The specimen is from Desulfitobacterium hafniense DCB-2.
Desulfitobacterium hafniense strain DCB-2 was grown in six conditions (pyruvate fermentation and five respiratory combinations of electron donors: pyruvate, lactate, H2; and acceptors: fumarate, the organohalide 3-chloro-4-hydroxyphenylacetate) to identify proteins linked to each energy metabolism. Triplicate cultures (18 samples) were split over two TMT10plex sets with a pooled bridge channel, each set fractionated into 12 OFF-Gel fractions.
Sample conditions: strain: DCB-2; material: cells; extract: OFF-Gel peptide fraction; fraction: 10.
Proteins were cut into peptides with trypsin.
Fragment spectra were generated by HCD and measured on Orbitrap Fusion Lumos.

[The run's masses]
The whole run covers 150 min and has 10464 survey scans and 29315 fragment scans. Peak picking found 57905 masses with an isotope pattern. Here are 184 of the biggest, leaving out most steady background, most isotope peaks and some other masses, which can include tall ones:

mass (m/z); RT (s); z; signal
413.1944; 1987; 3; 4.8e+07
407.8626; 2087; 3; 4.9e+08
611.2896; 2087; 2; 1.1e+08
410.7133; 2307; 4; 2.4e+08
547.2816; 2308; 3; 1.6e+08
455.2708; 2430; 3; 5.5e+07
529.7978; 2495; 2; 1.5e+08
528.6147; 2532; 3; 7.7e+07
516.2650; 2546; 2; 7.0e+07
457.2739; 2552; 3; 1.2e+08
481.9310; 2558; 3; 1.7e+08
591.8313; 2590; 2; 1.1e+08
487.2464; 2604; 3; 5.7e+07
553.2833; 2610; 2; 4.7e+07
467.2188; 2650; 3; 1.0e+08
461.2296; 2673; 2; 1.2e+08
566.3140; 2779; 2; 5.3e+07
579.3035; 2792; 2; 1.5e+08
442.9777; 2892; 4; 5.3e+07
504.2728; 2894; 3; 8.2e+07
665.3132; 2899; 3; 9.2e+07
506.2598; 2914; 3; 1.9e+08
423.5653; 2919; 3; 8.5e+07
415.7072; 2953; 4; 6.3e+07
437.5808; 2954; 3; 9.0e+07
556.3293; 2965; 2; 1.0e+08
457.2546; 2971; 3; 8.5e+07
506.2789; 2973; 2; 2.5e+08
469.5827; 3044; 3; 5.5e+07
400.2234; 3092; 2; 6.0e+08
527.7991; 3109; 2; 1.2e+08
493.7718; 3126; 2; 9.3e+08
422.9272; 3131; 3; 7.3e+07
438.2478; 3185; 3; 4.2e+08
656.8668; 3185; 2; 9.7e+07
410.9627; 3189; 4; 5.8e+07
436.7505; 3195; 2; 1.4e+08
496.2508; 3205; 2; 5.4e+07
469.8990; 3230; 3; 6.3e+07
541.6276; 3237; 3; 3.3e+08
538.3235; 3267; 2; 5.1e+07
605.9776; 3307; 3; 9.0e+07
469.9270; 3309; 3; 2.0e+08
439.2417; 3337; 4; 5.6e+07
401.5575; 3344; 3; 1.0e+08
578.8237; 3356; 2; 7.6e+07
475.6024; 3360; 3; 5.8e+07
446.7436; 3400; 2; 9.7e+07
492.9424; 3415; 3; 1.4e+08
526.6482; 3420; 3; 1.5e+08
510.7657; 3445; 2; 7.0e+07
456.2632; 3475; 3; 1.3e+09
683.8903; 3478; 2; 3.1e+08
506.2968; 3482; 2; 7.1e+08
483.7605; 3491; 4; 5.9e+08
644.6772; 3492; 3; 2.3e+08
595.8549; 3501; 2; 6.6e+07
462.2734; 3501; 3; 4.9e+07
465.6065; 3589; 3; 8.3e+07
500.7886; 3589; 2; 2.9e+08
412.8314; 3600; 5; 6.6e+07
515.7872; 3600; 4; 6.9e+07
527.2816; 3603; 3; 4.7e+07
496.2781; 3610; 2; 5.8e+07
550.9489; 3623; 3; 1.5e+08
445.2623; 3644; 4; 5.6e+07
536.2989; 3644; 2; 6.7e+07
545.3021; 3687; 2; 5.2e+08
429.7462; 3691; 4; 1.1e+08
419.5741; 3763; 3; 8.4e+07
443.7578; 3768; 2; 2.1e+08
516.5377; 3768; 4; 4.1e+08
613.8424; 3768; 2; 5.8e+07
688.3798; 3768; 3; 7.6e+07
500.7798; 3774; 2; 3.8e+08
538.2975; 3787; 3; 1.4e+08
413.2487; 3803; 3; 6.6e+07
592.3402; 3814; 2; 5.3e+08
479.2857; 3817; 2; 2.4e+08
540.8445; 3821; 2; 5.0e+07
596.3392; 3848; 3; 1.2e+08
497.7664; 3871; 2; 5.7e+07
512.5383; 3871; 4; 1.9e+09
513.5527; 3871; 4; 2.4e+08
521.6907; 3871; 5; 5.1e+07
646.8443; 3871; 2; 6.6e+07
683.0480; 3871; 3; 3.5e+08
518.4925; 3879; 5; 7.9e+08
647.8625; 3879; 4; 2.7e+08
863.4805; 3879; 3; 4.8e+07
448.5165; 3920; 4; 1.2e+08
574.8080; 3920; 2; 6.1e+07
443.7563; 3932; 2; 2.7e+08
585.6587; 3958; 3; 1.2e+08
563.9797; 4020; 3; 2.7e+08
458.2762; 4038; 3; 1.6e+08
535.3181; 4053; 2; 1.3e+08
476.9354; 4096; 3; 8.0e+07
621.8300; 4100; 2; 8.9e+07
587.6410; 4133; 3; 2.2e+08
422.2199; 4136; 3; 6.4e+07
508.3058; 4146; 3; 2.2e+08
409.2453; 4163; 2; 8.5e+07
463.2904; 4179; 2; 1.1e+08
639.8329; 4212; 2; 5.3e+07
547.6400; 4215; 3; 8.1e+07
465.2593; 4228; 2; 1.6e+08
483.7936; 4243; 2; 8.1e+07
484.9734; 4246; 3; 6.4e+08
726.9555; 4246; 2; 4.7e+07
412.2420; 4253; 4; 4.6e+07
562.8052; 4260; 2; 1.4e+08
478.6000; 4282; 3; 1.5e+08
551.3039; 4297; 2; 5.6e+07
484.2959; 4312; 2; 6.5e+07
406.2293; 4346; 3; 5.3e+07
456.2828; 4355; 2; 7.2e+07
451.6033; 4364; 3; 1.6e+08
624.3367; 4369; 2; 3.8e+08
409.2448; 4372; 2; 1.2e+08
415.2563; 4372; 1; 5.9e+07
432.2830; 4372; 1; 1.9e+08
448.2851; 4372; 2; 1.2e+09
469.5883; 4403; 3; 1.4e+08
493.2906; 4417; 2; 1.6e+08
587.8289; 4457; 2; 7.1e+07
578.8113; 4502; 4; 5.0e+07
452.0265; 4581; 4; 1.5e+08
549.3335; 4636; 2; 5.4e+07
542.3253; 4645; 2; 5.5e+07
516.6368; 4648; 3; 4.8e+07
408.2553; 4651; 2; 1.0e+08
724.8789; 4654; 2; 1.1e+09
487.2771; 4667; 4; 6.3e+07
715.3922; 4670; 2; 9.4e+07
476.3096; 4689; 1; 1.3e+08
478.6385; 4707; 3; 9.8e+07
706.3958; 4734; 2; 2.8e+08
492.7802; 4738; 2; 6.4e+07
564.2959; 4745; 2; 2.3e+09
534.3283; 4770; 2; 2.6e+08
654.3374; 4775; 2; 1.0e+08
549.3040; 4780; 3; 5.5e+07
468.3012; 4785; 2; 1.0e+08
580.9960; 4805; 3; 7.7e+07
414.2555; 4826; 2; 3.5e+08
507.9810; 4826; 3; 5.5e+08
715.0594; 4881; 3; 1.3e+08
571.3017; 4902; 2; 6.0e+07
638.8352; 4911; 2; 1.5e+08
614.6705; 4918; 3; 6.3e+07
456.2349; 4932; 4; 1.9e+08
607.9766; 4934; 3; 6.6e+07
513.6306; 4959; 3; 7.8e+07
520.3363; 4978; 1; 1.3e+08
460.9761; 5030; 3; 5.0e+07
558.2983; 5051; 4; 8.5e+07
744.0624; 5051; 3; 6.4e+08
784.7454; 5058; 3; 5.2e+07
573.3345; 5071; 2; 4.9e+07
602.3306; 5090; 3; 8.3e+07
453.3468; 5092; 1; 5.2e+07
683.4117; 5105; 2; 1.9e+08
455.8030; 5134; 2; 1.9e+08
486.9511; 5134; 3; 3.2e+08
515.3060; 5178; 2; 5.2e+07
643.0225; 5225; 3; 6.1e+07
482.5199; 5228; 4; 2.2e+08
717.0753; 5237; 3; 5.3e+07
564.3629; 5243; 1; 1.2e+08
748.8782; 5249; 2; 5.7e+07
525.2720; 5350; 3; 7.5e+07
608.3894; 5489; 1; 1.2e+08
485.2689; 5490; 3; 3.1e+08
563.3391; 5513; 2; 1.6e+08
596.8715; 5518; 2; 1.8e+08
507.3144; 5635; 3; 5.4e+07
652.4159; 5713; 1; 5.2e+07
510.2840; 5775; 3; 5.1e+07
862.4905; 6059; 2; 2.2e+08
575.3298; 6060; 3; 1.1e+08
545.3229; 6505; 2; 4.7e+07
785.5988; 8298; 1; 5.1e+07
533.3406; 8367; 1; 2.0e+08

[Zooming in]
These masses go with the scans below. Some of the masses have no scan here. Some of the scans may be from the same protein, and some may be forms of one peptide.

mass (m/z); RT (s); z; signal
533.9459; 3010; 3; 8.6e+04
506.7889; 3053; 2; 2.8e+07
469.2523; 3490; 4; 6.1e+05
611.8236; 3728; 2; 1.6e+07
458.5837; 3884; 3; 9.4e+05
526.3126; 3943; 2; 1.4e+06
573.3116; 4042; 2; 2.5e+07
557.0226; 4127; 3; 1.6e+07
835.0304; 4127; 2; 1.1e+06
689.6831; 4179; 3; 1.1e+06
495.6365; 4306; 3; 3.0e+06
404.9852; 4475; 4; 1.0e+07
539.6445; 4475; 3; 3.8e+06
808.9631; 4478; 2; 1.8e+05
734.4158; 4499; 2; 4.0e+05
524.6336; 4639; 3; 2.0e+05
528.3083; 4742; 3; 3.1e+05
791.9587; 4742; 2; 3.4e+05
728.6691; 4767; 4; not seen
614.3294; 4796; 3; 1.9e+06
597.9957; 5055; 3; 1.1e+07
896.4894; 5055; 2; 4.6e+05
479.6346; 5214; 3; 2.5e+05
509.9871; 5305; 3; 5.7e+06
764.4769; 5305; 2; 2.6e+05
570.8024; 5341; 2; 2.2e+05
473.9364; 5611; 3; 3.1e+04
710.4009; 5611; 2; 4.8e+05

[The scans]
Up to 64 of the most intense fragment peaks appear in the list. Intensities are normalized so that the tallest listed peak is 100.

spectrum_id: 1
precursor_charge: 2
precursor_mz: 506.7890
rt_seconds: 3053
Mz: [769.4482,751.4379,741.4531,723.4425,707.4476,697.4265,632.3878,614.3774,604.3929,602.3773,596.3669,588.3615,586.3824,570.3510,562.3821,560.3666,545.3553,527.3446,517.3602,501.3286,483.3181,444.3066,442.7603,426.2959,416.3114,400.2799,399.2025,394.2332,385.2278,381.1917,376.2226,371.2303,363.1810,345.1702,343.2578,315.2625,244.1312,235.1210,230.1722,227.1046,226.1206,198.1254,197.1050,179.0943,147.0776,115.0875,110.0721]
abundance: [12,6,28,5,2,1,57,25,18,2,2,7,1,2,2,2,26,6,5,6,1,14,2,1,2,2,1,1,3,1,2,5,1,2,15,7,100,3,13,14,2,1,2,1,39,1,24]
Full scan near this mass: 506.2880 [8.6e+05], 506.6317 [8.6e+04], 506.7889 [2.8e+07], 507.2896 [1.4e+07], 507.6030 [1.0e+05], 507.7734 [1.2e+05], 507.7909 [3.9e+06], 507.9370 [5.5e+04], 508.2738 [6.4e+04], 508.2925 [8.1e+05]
Rank 1: [TMT6plex]-LTTSHPQ
How sure: 99%
Fragment assignments: 110.0721: imm H | 147.0776: y1 | 226.1206: y2-H2O | 227.1046: y2-NH3 | 230.1722: tag ion | 235.1210: internal HP | 244.1312: y2 | 315.2625: a1 | 343.2578: b1 | 363.1810: y3-H2O | 376.2226: b5-H2O++ | 381.1917: y3 | 385.2278: b5++ | 416.3114: a2 | 426.2959: b2-H2O | 444.3066: b2 | 517.3602: a3 | 527.3446: b3-H2O | 545.3553: b3 | 604.3929: a4 | 614.3774: b4-H2O | 632.3878: b4 | 741.4531: a5 | 751.4379: b5-H2O | 769.4482: b5

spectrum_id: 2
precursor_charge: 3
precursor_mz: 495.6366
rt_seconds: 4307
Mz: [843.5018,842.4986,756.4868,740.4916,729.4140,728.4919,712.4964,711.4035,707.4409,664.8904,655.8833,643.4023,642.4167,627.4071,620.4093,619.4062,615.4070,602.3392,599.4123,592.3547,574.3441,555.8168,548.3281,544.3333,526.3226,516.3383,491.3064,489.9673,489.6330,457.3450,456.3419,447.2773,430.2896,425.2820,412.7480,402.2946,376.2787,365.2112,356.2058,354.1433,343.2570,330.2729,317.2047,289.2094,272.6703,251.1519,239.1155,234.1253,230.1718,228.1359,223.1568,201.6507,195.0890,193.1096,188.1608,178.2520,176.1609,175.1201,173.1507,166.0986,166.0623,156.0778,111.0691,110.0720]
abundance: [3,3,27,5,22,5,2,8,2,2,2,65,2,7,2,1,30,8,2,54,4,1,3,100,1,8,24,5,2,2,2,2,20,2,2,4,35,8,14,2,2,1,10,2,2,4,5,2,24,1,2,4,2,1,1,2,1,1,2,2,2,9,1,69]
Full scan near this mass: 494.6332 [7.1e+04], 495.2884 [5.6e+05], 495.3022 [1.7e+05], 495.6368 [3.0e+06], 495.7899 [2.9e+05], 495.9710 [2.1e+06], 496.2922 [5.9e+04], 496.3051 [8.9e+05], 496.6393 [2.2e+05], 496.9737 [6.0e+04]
Rank 1: [TMT6plex]-SINVLHTDK[TMT6plex]
How sure: 99%
Fragment assignments: 110.0720: imm H | 223.1568: internal LH-CO | 228.1359: internal IN | 230.1718: tag ion | 239.1155: internal HT | 251.1519: internal LH | 289.2094: a1 | 317.2047: b1 | 354.1433: internal HTD | 356.2058: y4-H2O++ | 365.2112: y4++ | 376.2787: y1 | 402.2946: a2 | 412.7480: y5-H2O++ | 430.2896: b2 | 447.2773: b6++ | 489.6330: precursor-H2O+++ | 491.3064: y2 | 516.3383: a3 | 526.3226: b3-H2O | 544.3333: b3 | 574.3441: y3-H2O | 592.3547: y3 | 615.4070: a4 | 643.4023: b4 | 711.4035: y4-H2O | 728.4919: a5 | 729.4140: y4 | 756.4868: b5 | 842.4986: y5

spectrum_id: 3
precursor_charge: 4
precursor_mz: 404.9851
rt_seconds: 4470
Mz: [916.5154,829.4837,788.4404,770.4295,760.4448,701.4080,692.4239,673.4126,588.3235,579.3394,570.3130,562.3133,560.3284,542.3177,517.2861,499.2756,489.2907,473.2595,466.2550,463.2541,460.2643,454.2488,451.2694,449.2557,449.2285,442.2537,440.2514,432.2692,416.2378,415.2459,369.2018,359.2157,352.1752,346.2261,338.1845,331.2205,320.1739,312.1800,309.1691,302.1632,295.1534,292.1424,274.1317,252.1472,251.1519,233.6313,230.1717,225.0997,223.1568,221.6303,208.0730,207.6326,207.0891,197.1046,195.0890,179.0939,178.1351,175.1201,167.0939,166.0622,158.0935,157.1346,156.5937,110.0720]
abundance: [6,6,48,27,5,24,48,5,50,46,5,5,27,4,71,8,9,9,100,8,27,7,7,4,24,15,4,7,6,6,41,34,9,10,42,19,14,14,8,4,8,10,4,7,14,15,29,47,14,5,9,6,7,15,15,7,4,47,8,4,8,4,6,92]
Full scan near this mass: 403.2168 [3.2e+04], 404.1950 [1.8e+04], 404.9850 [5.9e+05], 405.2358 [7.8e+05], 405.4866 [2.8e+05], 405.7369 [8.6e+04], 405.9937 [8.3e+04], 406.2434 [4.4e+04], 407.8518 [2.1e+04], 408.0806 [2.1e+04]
Rank 1: [TMT6plex]-ETGALSHLLPGHR
How sure: 99%
Fragment assignments: 110.0720: imm H | 156.5937: y2++ | 158.0935: y1-NH3 | 167.0939: internal GH-CO | 175.1201: y1 | 195.0890: internal GH | 197.1046: internal SH-CO | 207.0891: internal SH-H2O | 223.1568: internal HL-CO | 225.0997: internal SH | 230.1717: tag ion | 233.6313: y4++ | 251.1519: internal HL | 292.1424: internal PGH | 295.1534: y2-NH3 | 312.1800: y2 | 320.1739: internal LSH-H2O | 331.2205: a1 | 338.1845: internal LSH | 352.1752: y3-NH3 | 359.2157: b1 | 369.2018: y3 | 415.2459: y7++ | 432.2692: a2 | 442.2537: b2-H2O | 449.2285: y4-NH3 | 451.2694: internal LSHL | 454.2488: b7-H2O++ | 460.2643: b2 | 463.2541: b7++ | 466.2550: y4 | 489.2907: a3 | 499.2756: b3-H2O | 517.2861: b3 | 560.3284: a4 | 562.3133: y5-NH3 | 570.3130: b4-H2O | 579.3394: y5 | 588.3235: b4 | 673.4126: a5 | 692.4239: y6 | 701.4080: b5 | 760.4448: a6 | 770.4295: b6-H2O | 788.4404: b6 | 829.4837: y7 | 916.5154: y8

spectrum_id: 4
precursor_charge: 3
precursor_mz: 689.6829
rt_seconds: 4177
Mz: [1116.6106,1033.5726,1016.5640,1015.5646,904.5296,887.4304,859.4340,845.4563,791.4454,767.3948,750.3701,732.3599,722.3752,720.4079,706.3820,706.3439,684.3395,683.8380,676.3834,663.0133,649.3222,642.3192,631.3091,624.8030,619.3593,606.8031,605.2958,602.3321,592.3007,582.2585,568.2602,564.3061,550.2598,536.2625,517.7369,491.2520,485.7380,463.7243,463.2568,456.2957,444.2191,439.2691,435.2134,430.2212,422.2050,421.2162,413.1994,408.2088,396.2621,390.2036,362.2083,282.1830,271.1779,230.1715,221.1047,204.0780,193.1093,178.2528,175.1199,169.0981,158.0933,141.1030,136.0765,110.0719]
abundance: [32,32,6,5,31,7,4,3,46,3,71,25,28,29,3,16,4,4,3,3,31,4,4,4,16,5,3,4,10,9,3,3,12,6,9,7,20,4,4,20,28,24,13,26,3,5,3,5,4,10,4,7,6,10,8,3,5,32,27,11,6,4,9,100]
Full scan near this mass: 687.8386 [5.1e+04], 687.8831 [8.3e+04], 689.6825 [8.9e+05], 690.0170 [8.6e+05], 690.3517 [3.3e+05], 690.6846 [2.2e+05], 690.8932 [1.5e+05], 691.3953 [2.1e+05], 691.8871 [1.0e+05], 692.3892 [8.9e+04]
Rank 1: [TMT6plex]-C[Carbamidomethyl]TTGTHM[Oxidation]ELATYPALR
How sure: 99%
Fragment assignments: 110.0719: imm H | 136.0765: imm Y | 141.1030: internal PA-CO | 158.0933: y1-NH3 | 169.0981: internal PA | 175.1199: y1 | 230.1715: tag ion | 271.1779: y2-NH3 | 282.1830: internal PAL | 362.2083: a1 | 390.2036: b1 | 435.2134: b6-H2O++ | 439.2691: y4-NH3 | 444.2191: b6++ | 456.2957: y4 | 463.2568: a2 | 491.2520: b2 | 517.7369: b7++ | 564.3061: a3 | 582.2585: b8++ | 592.3007: b3 | 602.3321: y5-NH3 | 619.3593: y5 | 631.3091: b4-H2O | 649.3222: b4 | 720.4079: y6 | 722.3752: a5 | 732.3599: b5-H2O | 750.3701: b5 | 791.4454: y7 | 859.4340: a6 | 887.4304: b6 | 904.5296: y8 | 1015.5646: y9-H2O | 1016.5640: y9-H2O 13C | 1033.5726: y9 | 1116.6106: y10-CH4SO

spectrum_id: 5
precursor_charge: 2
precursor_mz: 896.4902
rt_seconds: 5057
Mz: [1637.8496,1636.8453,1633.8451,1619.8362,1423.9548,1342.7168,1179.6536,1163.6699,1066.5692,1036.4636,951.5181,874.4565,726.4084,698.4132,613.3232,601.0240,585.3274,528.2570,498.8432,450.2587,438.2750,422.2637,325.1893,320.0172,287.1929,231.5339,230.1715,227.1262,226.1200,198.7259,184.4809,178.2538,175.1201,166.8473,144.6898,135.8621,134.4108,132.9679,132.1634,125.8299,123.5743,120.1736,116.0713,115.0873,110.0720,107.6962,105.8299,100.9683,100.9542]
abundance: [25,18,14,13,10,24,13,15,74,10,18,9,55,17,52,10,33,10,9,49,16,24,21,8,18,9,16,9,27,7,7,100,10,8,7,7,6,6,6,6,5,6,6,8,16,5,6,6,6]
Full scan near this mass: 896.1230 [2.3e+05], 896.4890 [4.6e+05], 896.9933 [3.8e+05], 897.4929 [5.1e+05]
Rank 1: [TMT6plex]-GYYLPQVITHSER
How sure: 99%
Fragment assignments: 110.0720: imm H | 175.1201: y1 | 226.1200: internal PQ | 230.1715: tag ion | 287.1929: b1 | 325.1893: internal PQV | 422.2637: a2 | 438.2750: internal LPQV | 450.2587: b2 | 528.2570: y4 | 585.3274: a3 | 613.3232: b3 | 698.4132: a4 | 726.4084: b4 | 951.5181: b6 | 1066.5692: y9 | 1163.6699: b8 | 1179.6536: y10 | 1342.7168: y11

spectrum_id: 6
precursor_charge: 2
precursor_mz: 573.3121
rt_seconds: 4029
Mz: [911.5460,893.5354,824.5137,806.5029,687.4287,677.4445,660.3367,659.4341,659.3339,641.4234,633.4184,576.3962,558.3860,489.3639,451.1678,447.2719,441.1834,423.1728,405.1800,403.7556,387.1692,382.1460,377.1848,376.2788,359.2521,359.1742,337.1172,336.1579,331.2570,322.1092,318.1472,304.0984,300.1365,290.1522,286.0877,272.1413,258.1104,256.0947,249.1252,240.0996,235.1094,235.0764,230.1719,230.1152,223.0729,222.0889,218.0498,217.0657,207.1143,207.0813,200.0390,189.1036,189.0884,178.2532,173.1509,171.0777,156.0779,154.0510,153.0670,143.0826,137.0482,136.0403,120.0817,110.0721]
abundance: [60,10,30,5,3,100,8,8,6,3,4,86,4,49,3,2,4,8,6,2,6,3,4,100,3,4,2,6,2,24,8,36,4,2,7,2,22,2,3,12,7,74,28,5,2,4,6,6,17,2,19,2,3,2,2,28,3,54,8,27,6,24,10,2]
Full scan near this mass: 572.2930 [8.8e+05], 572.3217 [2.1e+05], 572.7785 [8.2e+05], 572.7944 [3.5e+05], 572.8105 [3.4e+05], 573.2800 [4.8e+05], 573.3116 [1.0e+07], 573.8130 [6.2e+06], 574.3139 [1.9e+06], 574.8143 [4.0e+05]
Rank 1: SM[Oxidation]SFTSIK[TMT6plex]
How sure: 99%
Fragment assignments: 120.0817: imm F | 171.0777: b2-CH4SO | 189.0884: internal TS | 207.0813: a2 | 207.1143: internal SF-CO | 217.0657: b2-H2O | 230.1719: tag ion | 235.0764: b2 | 235.1094: internal SF | 249.1252: internal FT | 258.1104: b3-CH4SO | 304.0984: b3-H2O | 318.1472: internal SFT-H2O | 322.1092: b3 | 336.1579: internal SFT | 359.2521: y1-NH3 | 376.2788: y1 | 382.1460: internal M[Oxidation]SF | 403.7556: y5-H2O++ | 405.1800: b4-CH4SO | 447.2719: y6-H2O++ | 451.1678: b4-H2O | 489.3639: y2 | 558.3860: y3-H2O | 576.3962: y3 | 659.4341: y4-H2O | 677.4445: y4 | 806.5029: y5-H2O | 824.5137: y5 | 893.5354: y6-H2O | 911.5460: y6

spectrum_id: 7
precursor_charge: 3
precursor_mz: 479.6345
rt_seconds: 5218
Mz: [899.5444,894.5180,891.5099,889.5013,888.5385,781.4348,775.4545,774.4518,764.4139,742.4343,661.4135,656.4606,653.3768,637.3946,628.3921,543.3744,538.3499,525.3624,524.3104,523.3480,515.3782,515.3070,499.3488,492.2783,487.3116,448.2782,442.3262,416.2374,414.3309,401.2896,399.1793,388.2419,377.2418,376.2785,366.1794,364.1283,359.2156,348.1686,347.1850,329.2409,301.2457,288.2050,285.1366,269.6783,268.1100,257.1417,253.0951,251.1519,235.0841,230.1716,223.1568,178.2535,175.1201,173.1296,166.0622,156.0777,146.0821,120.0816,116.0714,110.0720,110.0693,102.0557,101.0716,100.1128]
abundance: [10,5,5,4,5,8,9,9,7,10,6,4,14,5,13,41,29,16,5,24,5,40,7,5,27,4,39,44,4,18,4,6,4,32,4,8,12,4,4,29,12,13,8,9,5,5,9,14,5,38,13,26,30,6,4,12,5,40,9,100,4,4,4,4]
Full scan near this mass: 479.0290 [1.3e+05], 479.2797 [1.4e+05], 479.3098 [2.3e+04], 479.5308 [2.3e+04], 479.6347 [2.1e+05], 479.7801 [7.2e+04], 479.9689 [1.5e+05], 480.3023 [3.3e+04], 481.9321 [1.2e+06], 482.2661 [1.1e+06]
Rank 1: [TMT6plex]-VITLQDHLLR
How sure: 99%
Fragment assignments: 101.0716: imm Q | 110.0720: imm H | 175.1201: y1 | 223.1568: internal HL-CO | 230.1716: tag ion | 251.1519: internal HL | 253.0951: internal DH | 269.6783: y4++ | 288.2050: y2 | 301.2457: a1 | 329.2409: b1 | 366.1794: internal DHL | 401.2896: y3 | 414.3309: a2 | 442.3262: b2 | 515.3782: a3 | 525.3624: b3-H2O | 538.3499: y4 | 543.3744: b3 | 653.3768: y5 | 656.4606: b4 | 764.4139: y6-NH3 | 781.4348: y6 | 894.5180: y7 | 899.5444: b6

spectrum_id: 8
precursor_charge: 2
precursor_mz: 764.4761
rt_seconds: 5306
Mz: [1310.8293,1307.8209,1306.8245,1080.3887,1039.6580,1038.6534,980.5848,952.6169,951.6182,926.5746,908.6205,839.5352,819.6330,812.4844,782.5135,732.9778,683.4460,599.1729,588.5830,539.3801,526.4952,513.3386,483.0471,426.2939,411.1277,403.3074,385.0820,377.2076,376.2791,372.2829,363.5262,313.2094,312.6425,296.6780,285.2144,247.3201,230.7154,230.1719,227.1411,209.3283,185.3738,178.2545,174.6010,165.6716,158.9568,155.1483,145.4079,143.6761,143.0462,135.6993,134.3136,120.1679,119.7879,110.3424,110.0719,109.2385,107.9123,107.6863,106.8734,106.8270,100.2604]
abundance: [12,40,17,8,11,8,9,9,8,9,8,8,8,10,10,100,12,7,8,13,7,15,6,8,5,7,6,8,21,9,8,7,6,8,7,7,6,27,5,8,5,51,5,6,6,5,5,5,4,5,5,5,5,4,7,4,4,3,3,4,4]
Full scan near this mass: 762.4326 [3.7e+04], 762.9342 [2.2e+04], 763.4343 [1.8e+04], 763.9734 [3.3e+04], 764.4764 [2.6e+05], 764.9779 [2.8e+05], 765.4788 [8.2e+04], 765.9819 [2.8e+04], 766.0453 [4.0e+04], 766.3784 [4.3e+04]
Rank 1: [TMT6plex]-M[Oxidation]ILLEGLHK[TMT6plex]
How sure: 90%
Fragment assignments: 110.0719: imm H | 230.1719: tag ion | 376.2791: y1 | 377.2076: b1 | 426.2939: b2-CH4SO | 513.3386: y2 | 539.3801: b3-CH4SO | 683.4460: y4 | 812.4844: y5 | 951.6182: b7-CH4SO | 952.6169: b7-CH4SO 13C | 1038.6534: y7

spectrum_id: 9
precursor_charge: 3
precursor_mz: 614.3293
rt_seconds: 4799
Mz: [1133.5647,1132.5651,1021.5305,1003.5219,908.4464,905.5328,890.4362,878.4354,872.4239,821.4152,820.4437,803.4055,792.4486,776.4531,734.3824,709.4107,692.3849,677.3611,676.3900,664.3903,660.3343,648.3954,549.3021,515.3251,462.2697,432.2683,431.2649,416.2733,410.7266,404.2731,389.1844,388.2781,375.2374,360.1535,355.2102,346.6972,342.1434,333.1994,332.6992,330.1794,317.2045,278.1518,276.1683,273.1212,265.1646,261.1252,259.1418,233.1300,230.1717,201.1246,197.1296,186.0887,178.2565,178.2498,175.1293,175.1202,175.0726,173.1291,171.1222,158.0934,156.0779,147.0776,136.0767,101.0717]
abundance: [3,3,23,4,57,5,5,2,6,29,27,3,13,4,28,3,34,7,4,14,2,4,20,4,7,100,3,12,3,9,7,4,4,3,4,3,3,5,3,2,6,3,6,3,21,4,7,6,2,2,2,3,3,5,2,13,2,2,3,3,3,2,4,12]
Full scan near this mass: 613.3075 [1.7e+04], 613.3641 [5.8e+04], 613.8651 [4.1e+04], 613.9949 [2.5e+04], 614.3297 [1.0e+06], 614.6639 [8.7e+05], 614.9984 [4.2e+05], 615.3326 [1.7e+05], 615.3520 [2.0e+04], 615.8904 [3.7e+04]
Rank 1: [TMT6plex]-SVP[Oxidation]YQLSSGQSSVTR
How sure: 70%
Fragment assignments: 101.0717: imm Q | 136.0767: imm Y | 147.0776: internal SS-CO | 158.0934: y1-NH3 | 173.1291: internal LS-CO | 175.0726: internal SS | 175.1202: y1 | 186.0887: internal GQ | 201.1246: internal LS | 230.1717: tag ion | 259.1418: y2-NH3 | 273.1212: internal SGQ | 276.1683: y2 | 317.2045: b1 | 330.1794: y6-H2O++ | 360.1535: internal SSGQ | 375.2374: y3 | 388.2781: a2 | 416.2733: b2 | 462.2697: y4 | 549.3021: y5 | 660.3343: y6-NH3 | 664.3903: a4 | 677.3611: y6 | 692.3849: b4 | 734.3824: y7 | 792.4486: a5 | 820.4437: b5 | 821.4152: y8 | 890.4362: y9-H2O | 908.4464: y9 | 1021.5305: y10 | 1132.5651: y11-NH3 | 1133.5647: y11-NH3 13C

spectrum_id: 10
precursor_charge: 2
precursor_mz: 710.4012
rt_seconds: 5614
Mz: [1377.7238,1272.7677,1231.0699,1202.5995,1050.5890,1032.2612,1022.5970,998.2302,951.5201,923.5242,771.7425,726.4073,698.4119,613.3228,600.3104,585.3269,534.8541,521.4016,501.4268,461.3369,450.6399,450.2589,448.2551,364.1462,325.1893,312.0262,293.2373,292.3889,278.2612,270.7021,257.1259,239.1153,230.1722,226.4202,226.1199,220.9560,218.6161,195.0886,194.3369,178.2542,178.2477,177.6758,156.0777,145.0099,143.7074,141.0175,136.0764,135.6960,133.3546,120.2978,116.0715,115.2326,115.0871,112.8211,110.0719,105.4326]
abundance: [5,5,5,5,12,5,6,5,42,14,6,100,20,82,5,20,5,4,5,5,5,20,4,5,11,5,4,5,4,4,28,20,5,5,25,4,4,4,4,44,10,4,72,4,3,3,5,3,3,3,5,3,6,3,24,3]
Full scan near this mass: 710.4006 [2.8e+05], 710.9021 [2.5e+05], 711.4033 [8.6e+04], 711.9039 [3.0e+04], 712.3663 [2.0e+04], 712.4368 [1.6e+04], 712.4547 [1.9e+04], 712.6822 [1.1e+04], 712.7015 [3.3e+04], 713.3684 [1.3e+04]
Relative to scan 5, the neutral mass is about 372.18 Da lighter. The peaks in common include scan 5's b2, b3, b4 and b6. Moved by the same mass: scan 5's y4 to 156.0777 (y1 here).
Rank 1: [TMT6plex]-GYYLPQVITH
How sure: 99%
Fragment assignments: 110.0719: imm H | 136.0764: imm Y | 156.0777: y1 | 226.1199: internal PQ | 230.1722: tag ion | 239.1153: y2-H2O | 257.1259: y2 | 325.1893: internal PQV | 450.2589: b2 | 585.3269: a3 | 613.3228: b3 | 698.4119: a4 | 726.4073: b4 | 923.5242: a6 | 951.5201: b6 | 1022.5970: a7 | 1050.5890: b7

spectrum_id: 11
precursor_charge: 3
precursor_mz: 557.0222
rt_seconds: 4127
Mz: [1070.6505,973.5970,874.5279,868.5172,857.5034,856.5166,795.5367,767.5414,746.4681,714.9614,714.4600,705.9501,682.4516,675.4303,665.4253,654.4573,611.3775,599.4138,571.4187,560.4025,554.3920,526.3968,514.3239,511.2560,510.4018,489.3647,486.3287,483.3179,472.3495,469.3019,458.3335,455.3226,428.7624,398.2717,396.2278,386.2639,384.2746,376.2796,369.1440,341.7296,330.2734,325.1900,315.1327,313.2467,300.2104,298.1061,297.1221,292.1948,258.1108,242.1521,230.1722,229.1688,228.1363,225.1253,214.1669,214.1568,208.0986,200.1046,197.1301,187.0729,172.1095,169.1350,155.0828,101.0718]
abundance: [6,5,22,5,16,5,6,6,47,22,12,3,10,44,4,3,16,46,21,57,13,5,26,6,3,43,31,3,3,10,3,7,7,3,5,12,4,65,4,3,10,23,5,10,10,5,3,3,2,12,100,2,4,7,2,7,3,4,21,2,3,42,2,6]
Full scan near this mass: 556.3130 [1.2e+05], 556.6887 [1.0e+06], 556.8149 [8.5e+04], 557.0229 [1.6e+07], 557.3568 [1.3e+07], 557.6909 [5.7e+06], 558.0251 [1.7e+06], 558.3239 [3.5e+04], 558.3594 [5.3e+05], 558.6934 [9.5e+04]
Rank 1: IQK[TMT6plex]PVQADALK[TMT6plex]
How sure: 99%
Fragment assignments: 101.0718: imm Q | 169.1350: internal PV-CO | 172.1095: internal QA-CO | 187.0729: internal AD | 197.1301: internal PV | 200.1046: internal QA | 214.1568: a2 | 225.1253: b2-NH3 | 228.1363: internal VQ | 230.1722: tag ion | 242.1521: b2 | 258.1108: internal ADA | 300.2104: b3++ | 315.1327: internal QAD | 325.1900: internal PVQ | 376.2796: y1 | 396.2278: internal PVQA | 398.2717: b5++ | 428.7624: y6-H2O++ | 455.3226: internal K[TMT6plex]P | 458.3335: internal QK[TMT6plex]-CO | 486.3287: internal QK[TMT6plex] | 489.3647: y2 | 511.2560: internal PVQAD | 554.3920: internal K[TMT6plex]PV | 560.4025: y3 | 571.4187: a3 | 599.4138: b3 | 675.4303: y4 | 682.4516: internal QK[TMT6plex]PV | 705.9501: y9-NH3++ | 714.4600: y9++ | 746.4681: y5 | 767.5414: a5 | 795.5367: b5 | 856.5166: y6-H2O | 857.5034: y6-NH3 | 874.5279: y6 | 973.5970: y7 | 1070.6505: y8

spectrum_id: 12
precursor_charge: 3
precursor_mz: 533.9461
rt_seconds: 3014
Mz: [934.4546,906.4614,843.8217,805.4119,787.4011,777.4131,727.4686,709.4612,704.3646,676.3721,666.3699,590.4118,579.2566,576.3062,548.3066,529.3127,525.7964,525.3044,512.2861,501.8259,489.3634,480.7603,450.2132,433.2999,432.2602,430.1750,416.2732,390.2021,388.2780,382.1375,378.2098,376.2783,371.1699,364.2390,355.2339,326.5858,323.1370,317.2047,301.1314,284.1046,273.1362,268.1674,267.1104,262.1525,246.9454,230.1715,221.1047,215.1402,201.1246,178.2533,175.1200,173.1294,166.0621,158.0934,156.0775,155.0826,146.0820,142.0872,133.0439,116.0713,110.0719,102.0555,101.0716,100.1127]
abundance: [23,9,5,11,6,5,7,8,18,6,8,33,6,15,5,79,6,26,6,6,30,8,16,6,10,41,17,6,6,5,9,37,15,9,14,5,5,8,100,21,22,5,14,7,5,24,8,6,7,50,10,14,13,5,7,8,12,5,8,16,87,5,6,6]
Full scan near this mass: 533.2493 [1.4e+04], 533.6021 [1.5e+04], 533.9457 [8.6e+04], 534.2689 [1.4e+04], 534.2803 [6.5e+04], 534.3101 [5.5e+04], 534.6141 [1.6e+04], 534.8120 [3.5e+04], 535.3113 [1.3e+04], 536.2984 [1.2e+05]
Rank 1: [TMT6plex]-SVC[Carbamidomethyl]QTEHPGISR
How sure: 99%
Fragment assignments: 101.0716: imm Q | 102.0555: imm E | 110.0719: imm H | 133.0439: imm C(cam) | 158.0934: y1-NH3 | 175.1200: y1 | 230.1715: tag ion | 262.1525: y2 | 268.1674: internal PGI | 317.2047: b1 | 388.2780: a2 | 416.2732: b2 | 432.2602: y4 | 512.2861: y5-NH3 | 529.3127: y5 | 548.3066: a3 | 576.3062: b3 | 666.3699: y6 | 676.3721: a4 | 704.3646: b4 | 777.4131: a5 | 787.4011: b5-H2O | 805.4119: b5 | 906.4614: a6 | 934.4546: b6

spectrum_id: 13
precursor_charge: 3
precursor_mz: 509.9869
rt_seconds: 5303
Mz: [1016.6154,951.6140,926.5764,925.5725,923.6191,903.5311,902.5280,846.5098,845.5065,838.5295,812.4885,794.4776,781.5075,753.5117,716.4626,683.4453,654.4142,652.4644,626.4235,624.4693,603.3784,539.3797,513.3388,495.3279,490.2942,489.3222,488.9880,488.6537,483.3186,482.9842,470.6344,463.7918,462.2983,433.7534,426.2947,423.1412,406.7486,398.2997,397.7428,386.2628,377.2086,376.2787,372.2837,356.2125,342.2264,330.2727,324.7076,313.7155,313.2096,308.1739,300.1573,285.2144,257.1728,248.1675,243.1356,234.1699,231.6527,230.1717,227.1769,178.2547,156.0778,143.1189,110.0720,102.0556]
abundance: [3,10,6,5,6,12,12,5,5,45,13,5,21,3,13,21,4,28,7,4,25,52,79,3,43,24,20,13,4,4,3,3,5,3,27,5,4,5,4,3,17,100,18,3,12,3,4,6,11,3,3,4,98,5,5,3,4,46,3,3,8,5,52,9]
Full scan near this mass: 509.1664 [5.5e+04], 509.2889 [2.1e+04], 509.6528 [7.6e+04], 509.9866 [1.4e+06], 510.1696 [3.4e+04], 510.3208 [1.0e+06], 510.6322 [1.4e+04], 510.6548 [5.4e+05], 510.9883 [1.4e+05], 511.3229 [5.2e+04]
Same neutral mass as scan 8, in a different charge state and at about the same time. Shared peaks include that scan's b1, y1, y2, y4 and y5.
Rank 1: [TMT6plex]-M[Oxidation]ILLEGLHK[TMT6plex]
How sure: 99%
Fragment assignments: 102.0556: imm E | 110.0720: imm H | 227.1769: internal IL | 230.1717: tag ion | 243.1356: internal LE | 257.1728: y2++ | 300.1573: internal LEG | 308.1739: internal GLH | 313.7155: y3++ | 342.2264: y4++ | 376.2787: y1 | 377.2086: b1 | 397.7428: y5-H2O++ | 406.7486: y5++ | 426.2947: b2-CH4SO | 462.2983: a2 | 488.6537: precursor-CH4SO+++ | 488.9880: precursor-CH4SO+++ 13C | 489.3222: precursor-CH4SO+++ 13C2 | 490.2942: b2 | 495.3279: y2-H2O | 513.3388: y2 | 539.3797: b3-CH4SO | 603.3784: b3 | 626.4235: y3 | 652.4644: b4-CH4SO | 683.4453: y4 | 716.4626: b4 | 781.5075: b5-CH4SO | 794.4776: y5-H2O | 812.4885: y5 | 838.5295: b6-CH4SO | 845.5065: b5 | 846.5098: b5 13C | 902.5280: b6 | 903.5311: b6 13C | 925.5725: y6 | 926.5764: y6 13C | 951.6140: b7-CH4SO

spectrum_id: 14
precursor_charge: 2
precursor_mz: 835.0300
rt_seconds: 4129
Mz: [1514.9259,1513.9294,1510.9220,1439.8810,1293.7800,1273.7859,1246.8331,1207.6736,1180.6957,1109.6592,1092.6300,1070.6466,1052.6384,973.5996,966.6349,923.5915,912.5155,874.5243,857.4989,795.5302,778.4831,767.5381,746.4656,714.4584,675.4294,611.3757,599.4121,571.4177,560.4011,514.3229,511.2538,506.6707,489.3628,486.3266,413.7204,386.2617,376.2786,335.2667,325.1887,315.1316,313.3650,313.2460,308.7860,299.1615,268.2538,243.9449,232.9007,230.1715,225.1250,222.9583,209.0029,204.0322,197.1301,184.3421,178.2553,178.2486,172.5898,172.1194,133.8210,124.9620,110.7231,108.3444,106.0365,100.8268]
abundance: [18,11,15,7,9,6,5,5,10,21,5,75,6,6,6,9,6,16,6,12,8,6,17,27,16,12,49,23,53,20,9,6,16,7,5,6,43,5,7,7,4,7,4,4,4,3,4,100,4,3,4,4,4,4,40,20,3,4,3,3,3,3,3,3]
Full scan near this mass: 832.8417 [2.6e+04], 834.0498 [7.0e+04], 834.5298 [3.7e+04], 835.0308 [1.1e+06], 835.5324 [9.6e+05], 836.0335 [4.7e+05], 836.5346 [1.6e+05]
Same neutral mass as scan 11, in a different charge state and at about the same time. Recurring here: that scan's y2, y3, y4, y5, y6, y7, y8 and y9++.
Rank 1: IQK[TMT6plex]PVQADALK[TMT6plex]
How sure: 99%
Fragment assignments: 197.1301: internal PV | 225.1250: b2-NH3 | 230.1715: tag ion | 315.1316: internal QAD | 325.1887: internal PVQ | 376.2786: y1 | 486.3266: internal QK[TMT6plex] | 489.3628: y2 | 511.2538: internal PVQAD | 560.4011: y3 | 571.4177: a3 | 599.4121: b3 | 675.4294: y4 | 714.4584: y9++ | 746.4656: y5 | 767.5381: a5 | 778.4831: y10++ | 795.5302: b5 | 857.4989: y6-NH3 | 874.5243: y6 | 923.5915: b6 | 973.5996: y7 | 1052.6384: y8-H2O | 1070.6466: y8 | 1092.6300: b8-NH3 | 1109.6592: b8 | 1180.6957: b9 | 1293.7800: b10

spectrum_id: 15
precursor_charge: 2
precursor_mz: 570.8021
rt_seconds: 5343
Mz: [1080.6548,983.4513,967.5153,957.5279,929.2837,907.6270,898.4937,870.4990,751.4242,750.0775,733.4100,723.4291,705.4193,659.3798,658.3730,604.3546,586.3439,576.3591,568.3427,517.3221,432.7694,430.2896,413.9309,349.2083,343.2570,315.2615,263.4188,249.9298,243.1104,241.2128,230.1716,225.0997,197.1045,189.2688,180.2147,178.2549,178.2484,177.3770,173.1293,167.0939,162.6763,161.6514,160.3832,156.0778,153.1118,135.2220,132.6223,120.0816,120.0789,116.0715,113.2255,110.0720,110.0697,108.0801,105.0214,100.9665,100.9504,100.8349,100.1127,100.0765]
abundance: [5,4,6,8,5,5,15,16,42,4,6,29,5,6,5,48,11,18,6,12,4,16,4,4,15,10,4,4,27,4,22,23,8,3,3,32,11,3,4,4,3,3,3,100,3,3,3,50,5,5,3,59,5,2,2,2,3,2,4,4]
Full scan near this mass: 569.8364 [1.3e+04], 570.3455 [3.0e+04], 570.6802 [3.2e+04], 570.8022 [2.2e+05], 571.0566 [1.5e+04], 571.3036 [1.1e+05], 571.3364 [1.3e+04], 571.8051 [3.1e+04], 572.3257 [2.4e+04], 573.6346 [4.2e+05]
Rank 1: [TMT6plex]-LSSSFFSH
How sure: 99%
Fragment assignments: 110.0720: imm H | 120.0816: imm F | 156.0778: y1 | 225.0997: y2-H2O | 230.1716: tag ion | 243.1104: y2 | 315.2615: a1 | 343.2570: b1 | 430.2896: b2 | 517.3221: b3 | 576.3591: a4 | 586.3439: b4-H2O | 604.3546: b4 | 723.4291: a5 | 733.4100: b5-H2O | 751.4242: b5 | 870.4990: a6 | 898.4937: b6 | 967.5153: b7-H2O

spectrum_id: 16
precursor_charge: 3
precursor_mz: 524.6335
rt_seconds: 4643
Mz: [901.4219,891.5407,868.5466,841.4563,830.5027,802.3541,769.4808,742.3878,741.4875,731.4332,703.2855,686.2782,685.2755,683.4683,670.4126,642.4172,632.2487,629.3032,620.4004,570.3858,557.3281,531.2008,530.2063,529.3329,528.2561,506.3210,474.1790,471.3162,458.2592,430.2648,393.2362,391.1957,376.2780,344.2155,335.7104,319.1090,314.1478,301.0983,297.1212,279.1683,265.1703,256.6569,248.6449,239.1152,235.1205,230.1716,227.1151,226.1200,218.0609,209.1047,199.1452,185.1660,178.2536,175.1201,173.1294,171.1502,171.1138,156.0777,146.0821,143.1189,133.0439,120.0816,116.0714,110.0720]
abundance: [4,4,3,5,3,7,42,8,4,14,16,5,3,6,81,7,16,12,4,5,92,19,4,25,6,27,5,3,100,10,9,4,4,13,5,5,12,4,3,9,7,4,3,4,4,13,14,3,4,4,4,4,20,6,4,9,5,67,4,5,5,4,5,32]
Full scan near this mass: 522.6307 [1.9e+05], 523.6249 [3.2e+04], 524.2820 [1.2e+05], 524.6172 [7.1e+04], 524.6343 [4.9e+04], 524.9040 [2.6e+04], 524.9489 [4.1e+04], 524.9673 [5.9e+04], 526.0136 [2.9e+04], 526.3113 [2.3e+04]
Compared with scan 5, this peptide measures about 220.09 Da lighter. Recurring here: that scan's y1 and y4. Shifted by that mass: scan 5's b3 to 393.2362 (b1 here), b4 to 506.3210 (b2 here), b6 to 731.4332 (b4 here).
Rank 1: [TMT6plex]-YLPQVITHSER
How sure: 90%
Fragment assignments: 110.0720: imm H | 175.1201: y1 | 230.1716: tag ion | 391.1957: y3 | 393.2362: b1 | 506.3210: b2 | 528.2561: y4 | 629.3032: y5 | 731.4332: b4 | 742.3878: y6 | 830.5027: b5 | 841.4563: y7

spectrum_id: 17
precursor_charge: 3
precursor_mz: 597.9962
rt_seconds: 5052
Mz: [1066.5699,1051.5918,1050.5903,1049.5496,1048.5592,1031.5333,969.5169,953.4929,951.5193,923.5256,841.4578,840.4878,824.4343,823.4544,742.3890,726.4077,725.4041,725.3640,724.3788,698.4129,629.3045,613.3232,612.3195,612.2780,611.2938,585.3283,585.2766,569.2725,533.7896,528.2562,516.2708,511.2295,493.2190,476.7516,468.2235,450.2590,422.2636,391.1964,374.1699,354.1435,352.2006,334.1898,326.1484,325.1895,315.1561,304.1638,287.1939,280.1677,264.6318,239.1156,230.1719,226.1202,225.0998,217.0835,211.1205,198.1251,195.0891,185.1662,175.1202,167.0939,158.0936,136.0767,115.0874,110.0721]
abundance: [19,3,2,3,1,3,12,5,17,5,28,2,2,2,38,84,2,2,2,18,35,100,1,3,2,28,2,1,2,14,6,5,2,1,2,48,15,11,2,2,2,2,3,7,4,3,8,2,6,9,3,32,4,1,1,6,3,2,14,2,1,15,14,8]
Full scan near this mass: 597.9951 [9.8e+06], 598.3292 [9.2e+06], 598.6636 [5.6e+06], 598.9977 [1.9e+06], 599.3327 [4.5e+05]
The same neutral mass as scan 5, at another charge and at about the same time. Recurring here: scan 5's b1, b2, b3, b4, b6, y1, y4 and y9.
Rank 1: [TMT6plex]-GYYLPQVITHSER
How sure: 99%
Fragment assignments: 110.0721: imm H | 136.0767: imm Y | 158.0936: y1-NH3 | 175.1202: y1 | 198.1251: internal PQ-CO | 211.1205: internal TH-CO | 217.0835: internal SE | 225.0998: internal HS | 226.1202: internal PQ | 230.1719: tag ion | 239.1156: internal TH | 264.6318: y4++ | 287.1939: b1 | 304.1638: y2 | 315.1561: y5++ | 325.1895: internal PQV | 326.1484: internal THS | 334.1898: internal ITH-H2O | 352.2006: internal ITH | 354.1435: internal HSE | 374.1699: y3-NH3 | 391.1964: y3 | 422.2636: a2 | 450.2590: b2 | 476.7516: y8-NH3++ | 511.2295: y4-NH3 | 528.2562: y4 | 533.7896: y9++ | 585.3283: a3 | 611.2938: y5-H2O | 612.2780: y5-NH3 | 613.3232: b3 | 629.3045: y5 | 698.4129: a4 | 724.3788: y6-H2O | 725.3640: y6-NH3 | 726.4077: b4 | 742.3890: y6 | 823.4544: b5 | 824.4343: y7-NH3 | 841.4578: y7 | 923.5256: a6 | 951.5193: b6 | 969.5169: y8 | 1048.5592: y9-H2O | 1049.5496: y9-NH3 | 1050.5903: b7 | 1066.5699: y9

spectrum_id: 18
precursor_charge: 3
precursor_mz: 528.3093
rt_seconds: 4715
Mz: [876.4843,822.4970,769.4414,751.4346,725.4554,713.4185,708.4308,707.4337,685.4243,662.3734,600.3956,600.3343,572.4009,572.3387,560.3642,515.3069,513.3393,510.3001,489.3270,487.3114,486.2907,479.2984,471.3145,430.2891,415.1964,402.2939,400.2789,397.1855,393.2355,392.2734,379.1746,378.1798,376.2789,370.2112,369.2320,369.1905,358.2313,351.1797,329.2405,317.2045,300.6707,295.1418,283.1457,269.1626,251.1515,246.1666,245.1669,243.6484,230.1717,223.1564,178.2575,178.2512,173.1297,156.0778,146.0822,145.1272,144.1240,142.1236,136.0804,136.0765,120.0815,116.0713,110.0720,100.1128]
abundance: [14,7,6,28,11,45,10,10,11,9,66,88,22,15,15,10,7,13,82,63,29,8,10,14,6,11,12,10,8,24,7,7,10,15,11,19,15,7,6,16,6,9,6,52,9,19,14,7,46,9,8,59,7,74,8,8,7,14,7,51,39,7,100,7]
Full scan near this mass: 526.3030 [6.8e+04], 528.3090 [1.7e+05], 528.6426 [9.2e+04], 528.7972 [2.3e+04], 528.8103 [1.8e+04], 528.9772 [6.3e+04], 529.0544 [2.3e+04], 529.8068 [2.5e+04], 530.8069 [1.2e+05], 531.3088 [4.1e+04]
Rank 1: [TMT6plex]-GAQNIYFAP[Oxidation]K[TMT6plex]
How sure: 90%
Fragment assignments: 120.0815: imm F | 136.0765: imm Y | 230.1717: tag ion | 245.1669: y2++ | 358.2313: b2 | 376.2789: y1 | 471.3145: y2-H2O | 486.2907: b3 | 489.3270: y2 | 560.3642: y3 | 572.3387: a4 | 600.3343: b4 | 685.4243: a5 | 707.4337: y4 | 713.4185: b5 | 876.4843: b6

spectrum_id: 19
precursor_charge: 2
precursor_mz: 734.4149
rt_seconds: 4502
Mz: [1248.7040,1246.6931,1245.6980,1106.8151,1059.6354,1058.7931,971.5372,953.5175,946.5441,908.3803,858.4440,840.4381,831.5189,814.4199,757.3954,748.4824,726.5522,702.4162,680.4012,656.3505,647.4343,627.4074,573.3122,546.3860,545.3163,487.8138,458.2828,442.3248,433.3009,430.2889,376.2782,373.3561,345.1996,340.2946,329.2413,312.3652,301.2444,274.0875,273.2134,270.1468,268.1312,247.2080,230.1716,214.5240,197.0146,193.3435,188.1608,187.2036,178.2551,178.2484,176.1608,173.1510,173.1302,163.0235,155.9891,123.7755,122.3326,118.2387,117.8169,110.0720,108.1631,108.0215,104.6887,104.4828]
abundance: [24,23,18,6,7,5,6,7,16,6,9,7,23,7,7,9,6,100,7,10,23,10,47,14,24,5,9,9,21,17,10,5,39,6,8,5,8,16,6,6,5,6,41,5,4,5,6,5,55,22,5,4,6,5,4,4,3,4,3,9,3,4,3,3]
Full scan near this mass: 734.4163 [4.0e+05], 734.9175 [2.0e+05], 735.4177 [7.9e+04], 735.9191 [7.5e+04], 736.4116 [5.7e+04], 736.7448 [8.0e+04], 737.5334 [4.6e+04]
Rank 1: [TMT6plex]-DIDM[Oxidation]TTLGK[TMT6plex]
How sure: 99%
Fragment assignments: 230.1716: tag ion | 345.1996: b1 | 376.2782: y1 | 430.2889: a2 | 433.3009: y2 | 458.2828: b2 | 545.3163: a3 | 546.3860: y3 | 573.3122: b3 | 647.4343: y4 | 656.3505: b4-CH4SO | 702.4162: precursor-CH4SO++ | 748.4824: y5 | 757.3954: b5-CH4SO | 831.5189: y6-CH4SO | 858.4440: b6-CH4SO | 946.5441: y7-CH4SO | 971.5372: b7-CH4SO | 1059.6354: y8-CH4SO

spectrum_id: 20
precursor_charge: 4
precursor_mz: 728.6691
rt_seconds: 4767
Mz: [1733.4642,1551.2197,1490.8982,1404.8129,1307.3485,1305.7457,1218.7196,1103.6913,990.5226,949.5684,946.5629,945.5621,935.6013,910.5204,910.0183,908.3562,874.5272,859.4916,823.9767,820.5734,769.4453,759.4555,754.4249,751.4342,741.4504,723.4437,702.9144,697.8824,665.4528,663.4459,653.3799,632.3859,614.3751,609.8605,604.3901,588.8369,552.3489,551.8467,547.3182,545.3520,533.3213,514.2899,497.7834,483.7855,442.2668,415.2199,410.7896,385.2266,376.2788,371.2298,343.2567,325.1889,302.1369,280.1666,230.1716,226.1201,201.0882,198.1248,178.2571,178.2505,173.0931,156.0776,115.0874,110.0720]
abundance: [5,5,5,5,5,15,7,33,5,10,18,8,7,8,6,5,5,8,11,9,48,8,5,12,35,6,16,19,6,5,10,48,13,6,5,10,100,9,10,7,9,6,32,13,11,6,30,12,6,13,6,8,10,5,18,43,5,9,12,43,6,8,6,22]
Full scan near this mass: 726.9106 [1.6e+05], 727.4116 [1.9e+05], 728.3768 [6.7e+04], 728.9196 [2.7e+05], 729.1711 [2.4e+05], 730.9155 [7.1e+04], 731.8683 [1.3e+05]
Relative to scan 1, this peptide measures about 1899.08 Da heavier. Recurring here: scan 1's b1, b3, b4, b5 and b5++.
Rank 1: [TMT6plex]-LTTSHPQVTAELVSDPADSK[TMT6plex]K[TMT6plex]
How sure: 99%
Fragment assignments: 110.0720: imm H | 173.0931: internal TA | 198.1248: internal PQ-CO | 201.0882: internal AE | 226.1201: internal PQ | 230.1716: tag ion | 302.1369: internal TAE | 325.1889: internal PQV | 343.2567: b1 | 376.2788: y1 | 385.2266: b5++ | 410.7896: y3++ | 415.2199: internal TAEL | 497.7834: b7++ | 545.3520: b3 | 547.3182: b8++ | 552.3489: y6++ | 588.8369: b9-H2O++ | 604.3901: a4 | 609.8605: y7++ | 614.3751: b4-H2O | 632.3859: b4 | 653.3799: y8++ | 697.8824: b11++ | 702.9144: y9++ | 741.4504: a5 | 751.4342: b5-H2O | 754.4249: b12++ | 759.4555: y10++ | 769.4453: b5 | 820.5734: y3 | 823.9767: y11++ | 859.4916: y12++ | 910.0183: y13++ | 910.5204: y13++ 13C | 935.6013: y4 | 1103.6913: y6 | 1218.7196: y7 | 1305.7457: y8 | 1404.8129: y9

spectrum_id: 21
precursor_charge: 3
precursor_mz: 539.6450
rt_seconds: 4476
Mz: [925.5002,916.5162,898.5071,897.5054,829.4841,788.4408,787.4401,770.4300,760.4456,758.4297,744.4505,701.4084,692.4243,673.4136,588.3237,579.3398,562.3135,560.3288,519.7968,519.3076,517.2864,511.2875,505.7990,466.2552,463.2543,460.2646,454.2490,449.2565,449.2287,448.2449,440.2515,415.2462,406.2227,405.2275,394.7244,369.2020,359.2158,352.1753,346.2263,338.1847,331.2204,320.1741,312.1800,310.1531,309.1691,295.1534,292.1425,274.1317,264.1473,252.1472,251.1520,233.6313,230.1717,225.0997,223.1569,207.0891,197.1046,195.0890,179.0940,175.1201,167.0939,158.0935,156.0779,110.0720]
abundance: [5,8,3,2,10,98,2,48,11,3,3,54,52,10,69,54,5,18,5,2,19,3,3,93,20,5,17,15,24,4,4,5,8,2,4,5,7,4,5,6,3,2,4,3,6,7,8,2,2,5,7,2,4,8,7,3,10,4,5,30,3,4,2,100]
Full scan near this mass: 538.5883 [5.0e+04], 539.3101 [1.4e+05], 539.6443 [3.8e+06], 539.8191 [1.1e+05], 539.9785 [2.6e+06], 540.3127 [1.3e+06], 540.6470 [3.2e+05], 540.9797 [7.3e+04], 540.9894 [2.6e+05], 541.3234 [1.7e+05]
The same neutral mass as scan 3, at another charge and at about the same time. The peaks in common include scan 3's y3, y4, y4++, y5, y6, y7, y7++ and y8.
Rank 1: [TMT6plex]-ETGALSHLLPGHR
How sure: 99%
Fragment assignments: 110.0720: imm H | 158.0935: y1-NH3 | 167.0939: internal GH-CO | 175.1201: y1 | 195.0890: internal GH | 197.1046: internal SH-CO | 207.0891: internal SH-H2O | 223.1569: internal HL-CO | 225.0997: internal SH | 230.1717: tag ion | 233.6313: y4++ | 251.1520: internal HL | 292.1425: internal PGH | 295.1534: y2-NH3 | 312.1800: y2 | 320.1741: internal LSH-H2O | 331.2204: a1 | 338.1847: internal LSH | 352.1753: y3-NH3 | 359.2158: b1 | 369.2020: y3 | 405.2275: internal LPGH | 415.2462: y7++ | 448.2449: y4-H2O | 449.2287: y4-NH3 | 454.2490: b7-H2O++ | 460.2646: b2 | 463.2543: b7++ | 466.2552: y4 | 517.2864: b3 | 519.7968: b8++ | 560.3288: a4 | 562.3135: y5-NH3 | 579.3398: y5 | 588.3237: b4 | 673.4136: a5 | 692.4243: y6 | 701.4084: b5 | 760.4456: a6 | 770.4300: b6-H2O | 788.4408: b6 | 829.4841: y7 | 897.5054: a7 | 898.5071: y8-H2O | 916.5162: y8 | 925.5002: b7

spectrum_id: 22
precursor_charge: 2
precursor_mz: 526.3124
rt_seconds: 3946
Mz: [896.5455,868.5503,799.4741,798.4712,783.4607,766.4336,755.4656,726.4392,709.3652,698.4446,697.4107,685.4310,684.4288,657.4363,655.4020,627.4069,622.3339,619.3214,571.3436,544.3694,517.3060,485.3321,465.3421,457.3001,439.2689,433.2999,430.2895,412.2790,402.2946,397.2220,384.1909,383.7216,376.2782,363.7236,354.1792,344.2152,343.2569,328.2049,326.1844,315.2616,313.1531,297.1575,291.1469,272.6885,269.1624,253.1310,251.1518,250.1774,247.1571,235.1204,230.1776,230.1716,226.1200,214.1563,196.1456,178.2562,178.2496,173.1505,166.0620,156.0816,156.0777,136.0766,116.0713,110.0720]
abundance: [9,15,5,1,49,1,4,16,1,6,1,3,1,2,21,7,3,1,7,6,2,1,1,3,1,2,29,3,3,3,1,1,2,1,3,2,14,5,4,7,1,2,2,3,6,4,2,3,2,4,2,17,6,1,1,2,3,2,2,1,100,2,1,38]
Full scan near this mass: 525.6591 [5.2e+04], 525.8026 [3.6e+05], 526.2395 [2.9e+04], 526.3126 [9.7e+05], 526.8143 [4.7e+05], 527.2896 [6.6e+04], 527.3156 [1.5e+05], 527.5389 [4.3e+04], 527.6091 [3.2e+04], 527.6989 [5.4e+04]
Rank 1: [TMT6plex]-ISPQAGLH
How sure: 99%
Fragment assignments: 110.0720: imm H | 156.0777: y1 | 226.1200: internal PQ | 230.1716: tag ion | 251.1518: y2-H2O | 269.1624: y2 | 297.1575: internal PQA | 313.1531: internal SPQ | 315.2616: a1 | 326.1844: y3 | 343.2569: b1 | 354.1792: internal PQAG | 384.1909: internal SPQA | 397.2220: y4 | 402.2946: a2 | 412.2790: b2-H2O | 430.2895: b2 | 517.3060: precursor-H2O++ | 622.3339: y6 | 627.4069: a4 | 655.4020: b4 | 698.4446: a5 | 709.3652: y7 | 726.4392: b5 | 755.4656: a6 | 766.4336: b6-NH3 | 783.4607: b6 | 868.5503: a7 | 896.5455: b7

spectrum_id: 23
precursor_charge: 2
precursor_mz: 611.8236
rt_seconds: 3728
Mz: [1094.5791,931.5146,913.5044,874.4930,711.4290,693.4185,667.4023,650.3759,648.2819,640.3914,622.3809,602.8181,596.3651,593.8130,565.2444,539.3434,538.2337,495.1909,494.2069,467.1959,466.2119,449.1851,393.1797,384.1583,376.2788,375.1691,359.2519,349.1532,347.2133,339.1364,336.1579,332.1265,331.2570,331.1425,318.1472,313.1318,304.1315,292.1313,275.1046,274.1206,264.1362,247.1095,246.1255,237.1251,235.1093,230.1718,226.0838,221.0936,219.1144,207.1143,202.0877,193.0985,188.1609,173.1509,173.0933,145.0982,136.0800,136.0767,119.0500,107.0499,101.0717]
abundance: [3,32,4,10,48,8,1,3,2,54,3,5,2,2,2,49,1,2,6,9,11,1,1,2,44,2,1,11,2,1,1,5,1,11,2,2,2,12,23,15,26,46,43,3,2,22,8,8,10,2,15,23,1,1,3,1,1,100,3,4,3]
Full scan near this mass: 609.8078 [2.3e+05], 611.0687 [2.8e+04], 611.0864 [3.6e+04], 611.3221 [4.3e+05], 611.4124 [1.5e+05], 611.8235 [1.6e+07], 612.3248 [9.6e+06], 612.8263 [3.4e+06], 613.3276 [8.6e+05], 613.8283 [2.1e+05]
Rank 1: QYGYATYK[TMT6plex]
How sure: 99%
Fragment assignments: 101.0717: a1 | 136.0767: imm Y | 145.0982: internal AT-CO | 173.0933: internal AT | 193.0985: internal YG-CO | 207.1143: internal YA-CO | 221.0936: internal YG | 230.1718: tag ion | 235.1093: internal YA | 264.1362: a2 | 274.1206: b2-H2O | 275.1046: b2-NH3 | 292.1313: b2 | 318.1472: internal YAT-H2O | 331.1425: b3-H2O | 332.1265: b3-NH3 | 336.1579: internal YAT | 347.2133: y4-H2O++ | 349.1532: b3 | 359.2519: y1-NH3 | 376.2788: y1 | 384.1583: internal YGY | 393.1797: internal GYAT | 494.2069: b4-H2O | 495.1909: b4-NH3 | 539.3434: y2 | 565.2444: b5-H2O | 602.8181: precursor-H2O++ | 622.3809: y3-H2O | 640.3914: y3 | 693.4185: y4-H2O | 711.4290: y4 | 874.4930: y5 | 913.5044: y6-H2O | 931.5146: y6 | 1094.5791: y7

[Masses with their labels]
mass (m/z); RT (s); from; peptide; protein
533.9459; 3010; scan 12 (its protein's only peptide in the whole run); [TMT6plex]-SVC[Carbamidomethyl]QTEHPGISR; Acetolactate synthase small subunit (B8FU97) (rests on one peptide)
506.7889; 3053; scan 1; [TMT6plex]-LTTSHPQ; Putative cell wall binding repeat 2-containing protein (B8FWI6)
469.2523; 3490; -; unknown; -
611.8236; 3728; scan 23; QYGYATYK[TMT6plex]; Putative cell wall binding repeat 2-containing protein (B8FWI6)
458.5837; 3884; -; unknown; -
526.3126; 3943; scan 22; [TMT6plex]-ISPQAGLH; napA
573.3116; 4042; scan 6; SM[Oxidation]SFTSIK[TMT6plex]; Putative cell wall binding repeat 2-containing protein (B8FWI6)
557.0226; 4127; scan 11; IQK[TMT6plex]PVQADALK[TMT6plex]; Putative cell wall binding repeat 2-containing protein (B8FWI6)
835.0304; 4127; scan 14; IQK[TMT6plex]PVQADALK[TMT6plex]; Putative cell wall binding repeat 2-containing protein (B8FWI6)
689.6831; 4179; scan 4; [TMT6plex]-C[Carbamidomethyl]TTGTHM[Oxidation]ELATYPALR; napA
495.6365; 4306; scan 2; [TMT6plex]-SINVLHTDK[TMT6plex]; Endoribonuclease L-PSP (B8G261)
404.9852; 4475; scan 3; [TMT6plex]-ETGALSHLLPGHR; napA
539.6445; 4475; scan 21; [TMT6plex]-ETGALSHLLPGHR; napA
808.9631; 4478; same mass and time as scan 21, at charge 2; [TMT6plex]-ETGALSHLLPGHR; napA
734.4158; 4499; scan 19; [TMT6plex]-DIDM[Oxidation]TTLGK[TMT6plex]; Putative cell wall binding repeat 2-containing protein (B8FWI6)
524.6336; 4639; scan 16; [TMT6plex]-YLPQVITHSER; napA
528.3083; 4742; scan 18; [TMT6plex]-GAQNIYFAP[Oxidation]K[TMT6plex]; Putative cell wall binding repeat 2-containing protein (B8FWI6)
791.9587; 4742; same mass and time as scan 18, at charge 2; [TMT6plex]-GAQNIYFAP[Oxidation]K[TMT6plex]; Putative cell wall binding repeat 2-containing protein (B8FWI6)
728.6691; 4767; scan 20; [TMT6plex]-LTTSHPQVTAELVSDPADSK[TMT6plex]K[TMT6plex]; Putative cell wall binding repeat 2-containing protein (B8FWI6)
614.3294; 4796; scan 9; [TMT6plex]-SVP[Oxidation]YQLSSGQSSVTR (uncertain); Putative cell wall binding repeat 2-containing protein (B8FWI6), if the peptide is right
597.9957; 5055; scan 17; [TMT6plex]-GYYLPQVITHSER; napA
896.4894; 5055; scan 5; [TMT6plex]-GYYLPQVITHSER; napA
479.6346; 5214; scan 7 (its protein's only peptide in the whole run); [TMT6plex]-VITLQDHLLR; DNA helicase RecQ (B8FYM8) (rests on one peptide)
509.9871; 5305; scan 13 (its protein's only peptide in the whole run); [TMT6plex]-M[Oxidation]ILLEGLHK[TMT6plex]; ABC transporter related (B8FZM8) (rests on one peptide)
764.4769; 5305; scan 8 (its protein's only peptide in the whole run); [TMT6plex]-M[Oxidation]ILLEGLHK[TMT6plex]; ABC transporter related (B8FZM8) (rests on one peptide)
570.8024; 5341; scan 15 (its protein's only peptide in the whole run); [TMT6plex]-LSSSFFSH; histidine kinase (B8G2A4) (rests on one peptide)
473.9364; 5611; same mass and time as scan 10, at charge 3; [TMT6plex]-GYYLPQVITH; napA
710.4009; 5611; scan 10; [TMT6plex]-GYYLPQVITH; napA

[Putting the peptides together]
- Scans 1, 6, 11, 14, 18, 19, 20 and 23: 7 peptides of Putative cell wall binding repeat 2-containing protein (Dhaf_4483, B8FWI6). These scans cover residues 420-427, 564-584, 722-732, 780-788, 873-880 and 1063-1072 of its 1135 residues. Scan 9 may belong here too.
- Scans 3, 4, 5, 10, 16, 17, 21 and 22: 6 peptides of Nitrate reductase (napA, B8G227). These scans cover residues 93-105, 396-408, 430-437 and 565-580 of its 758 residues.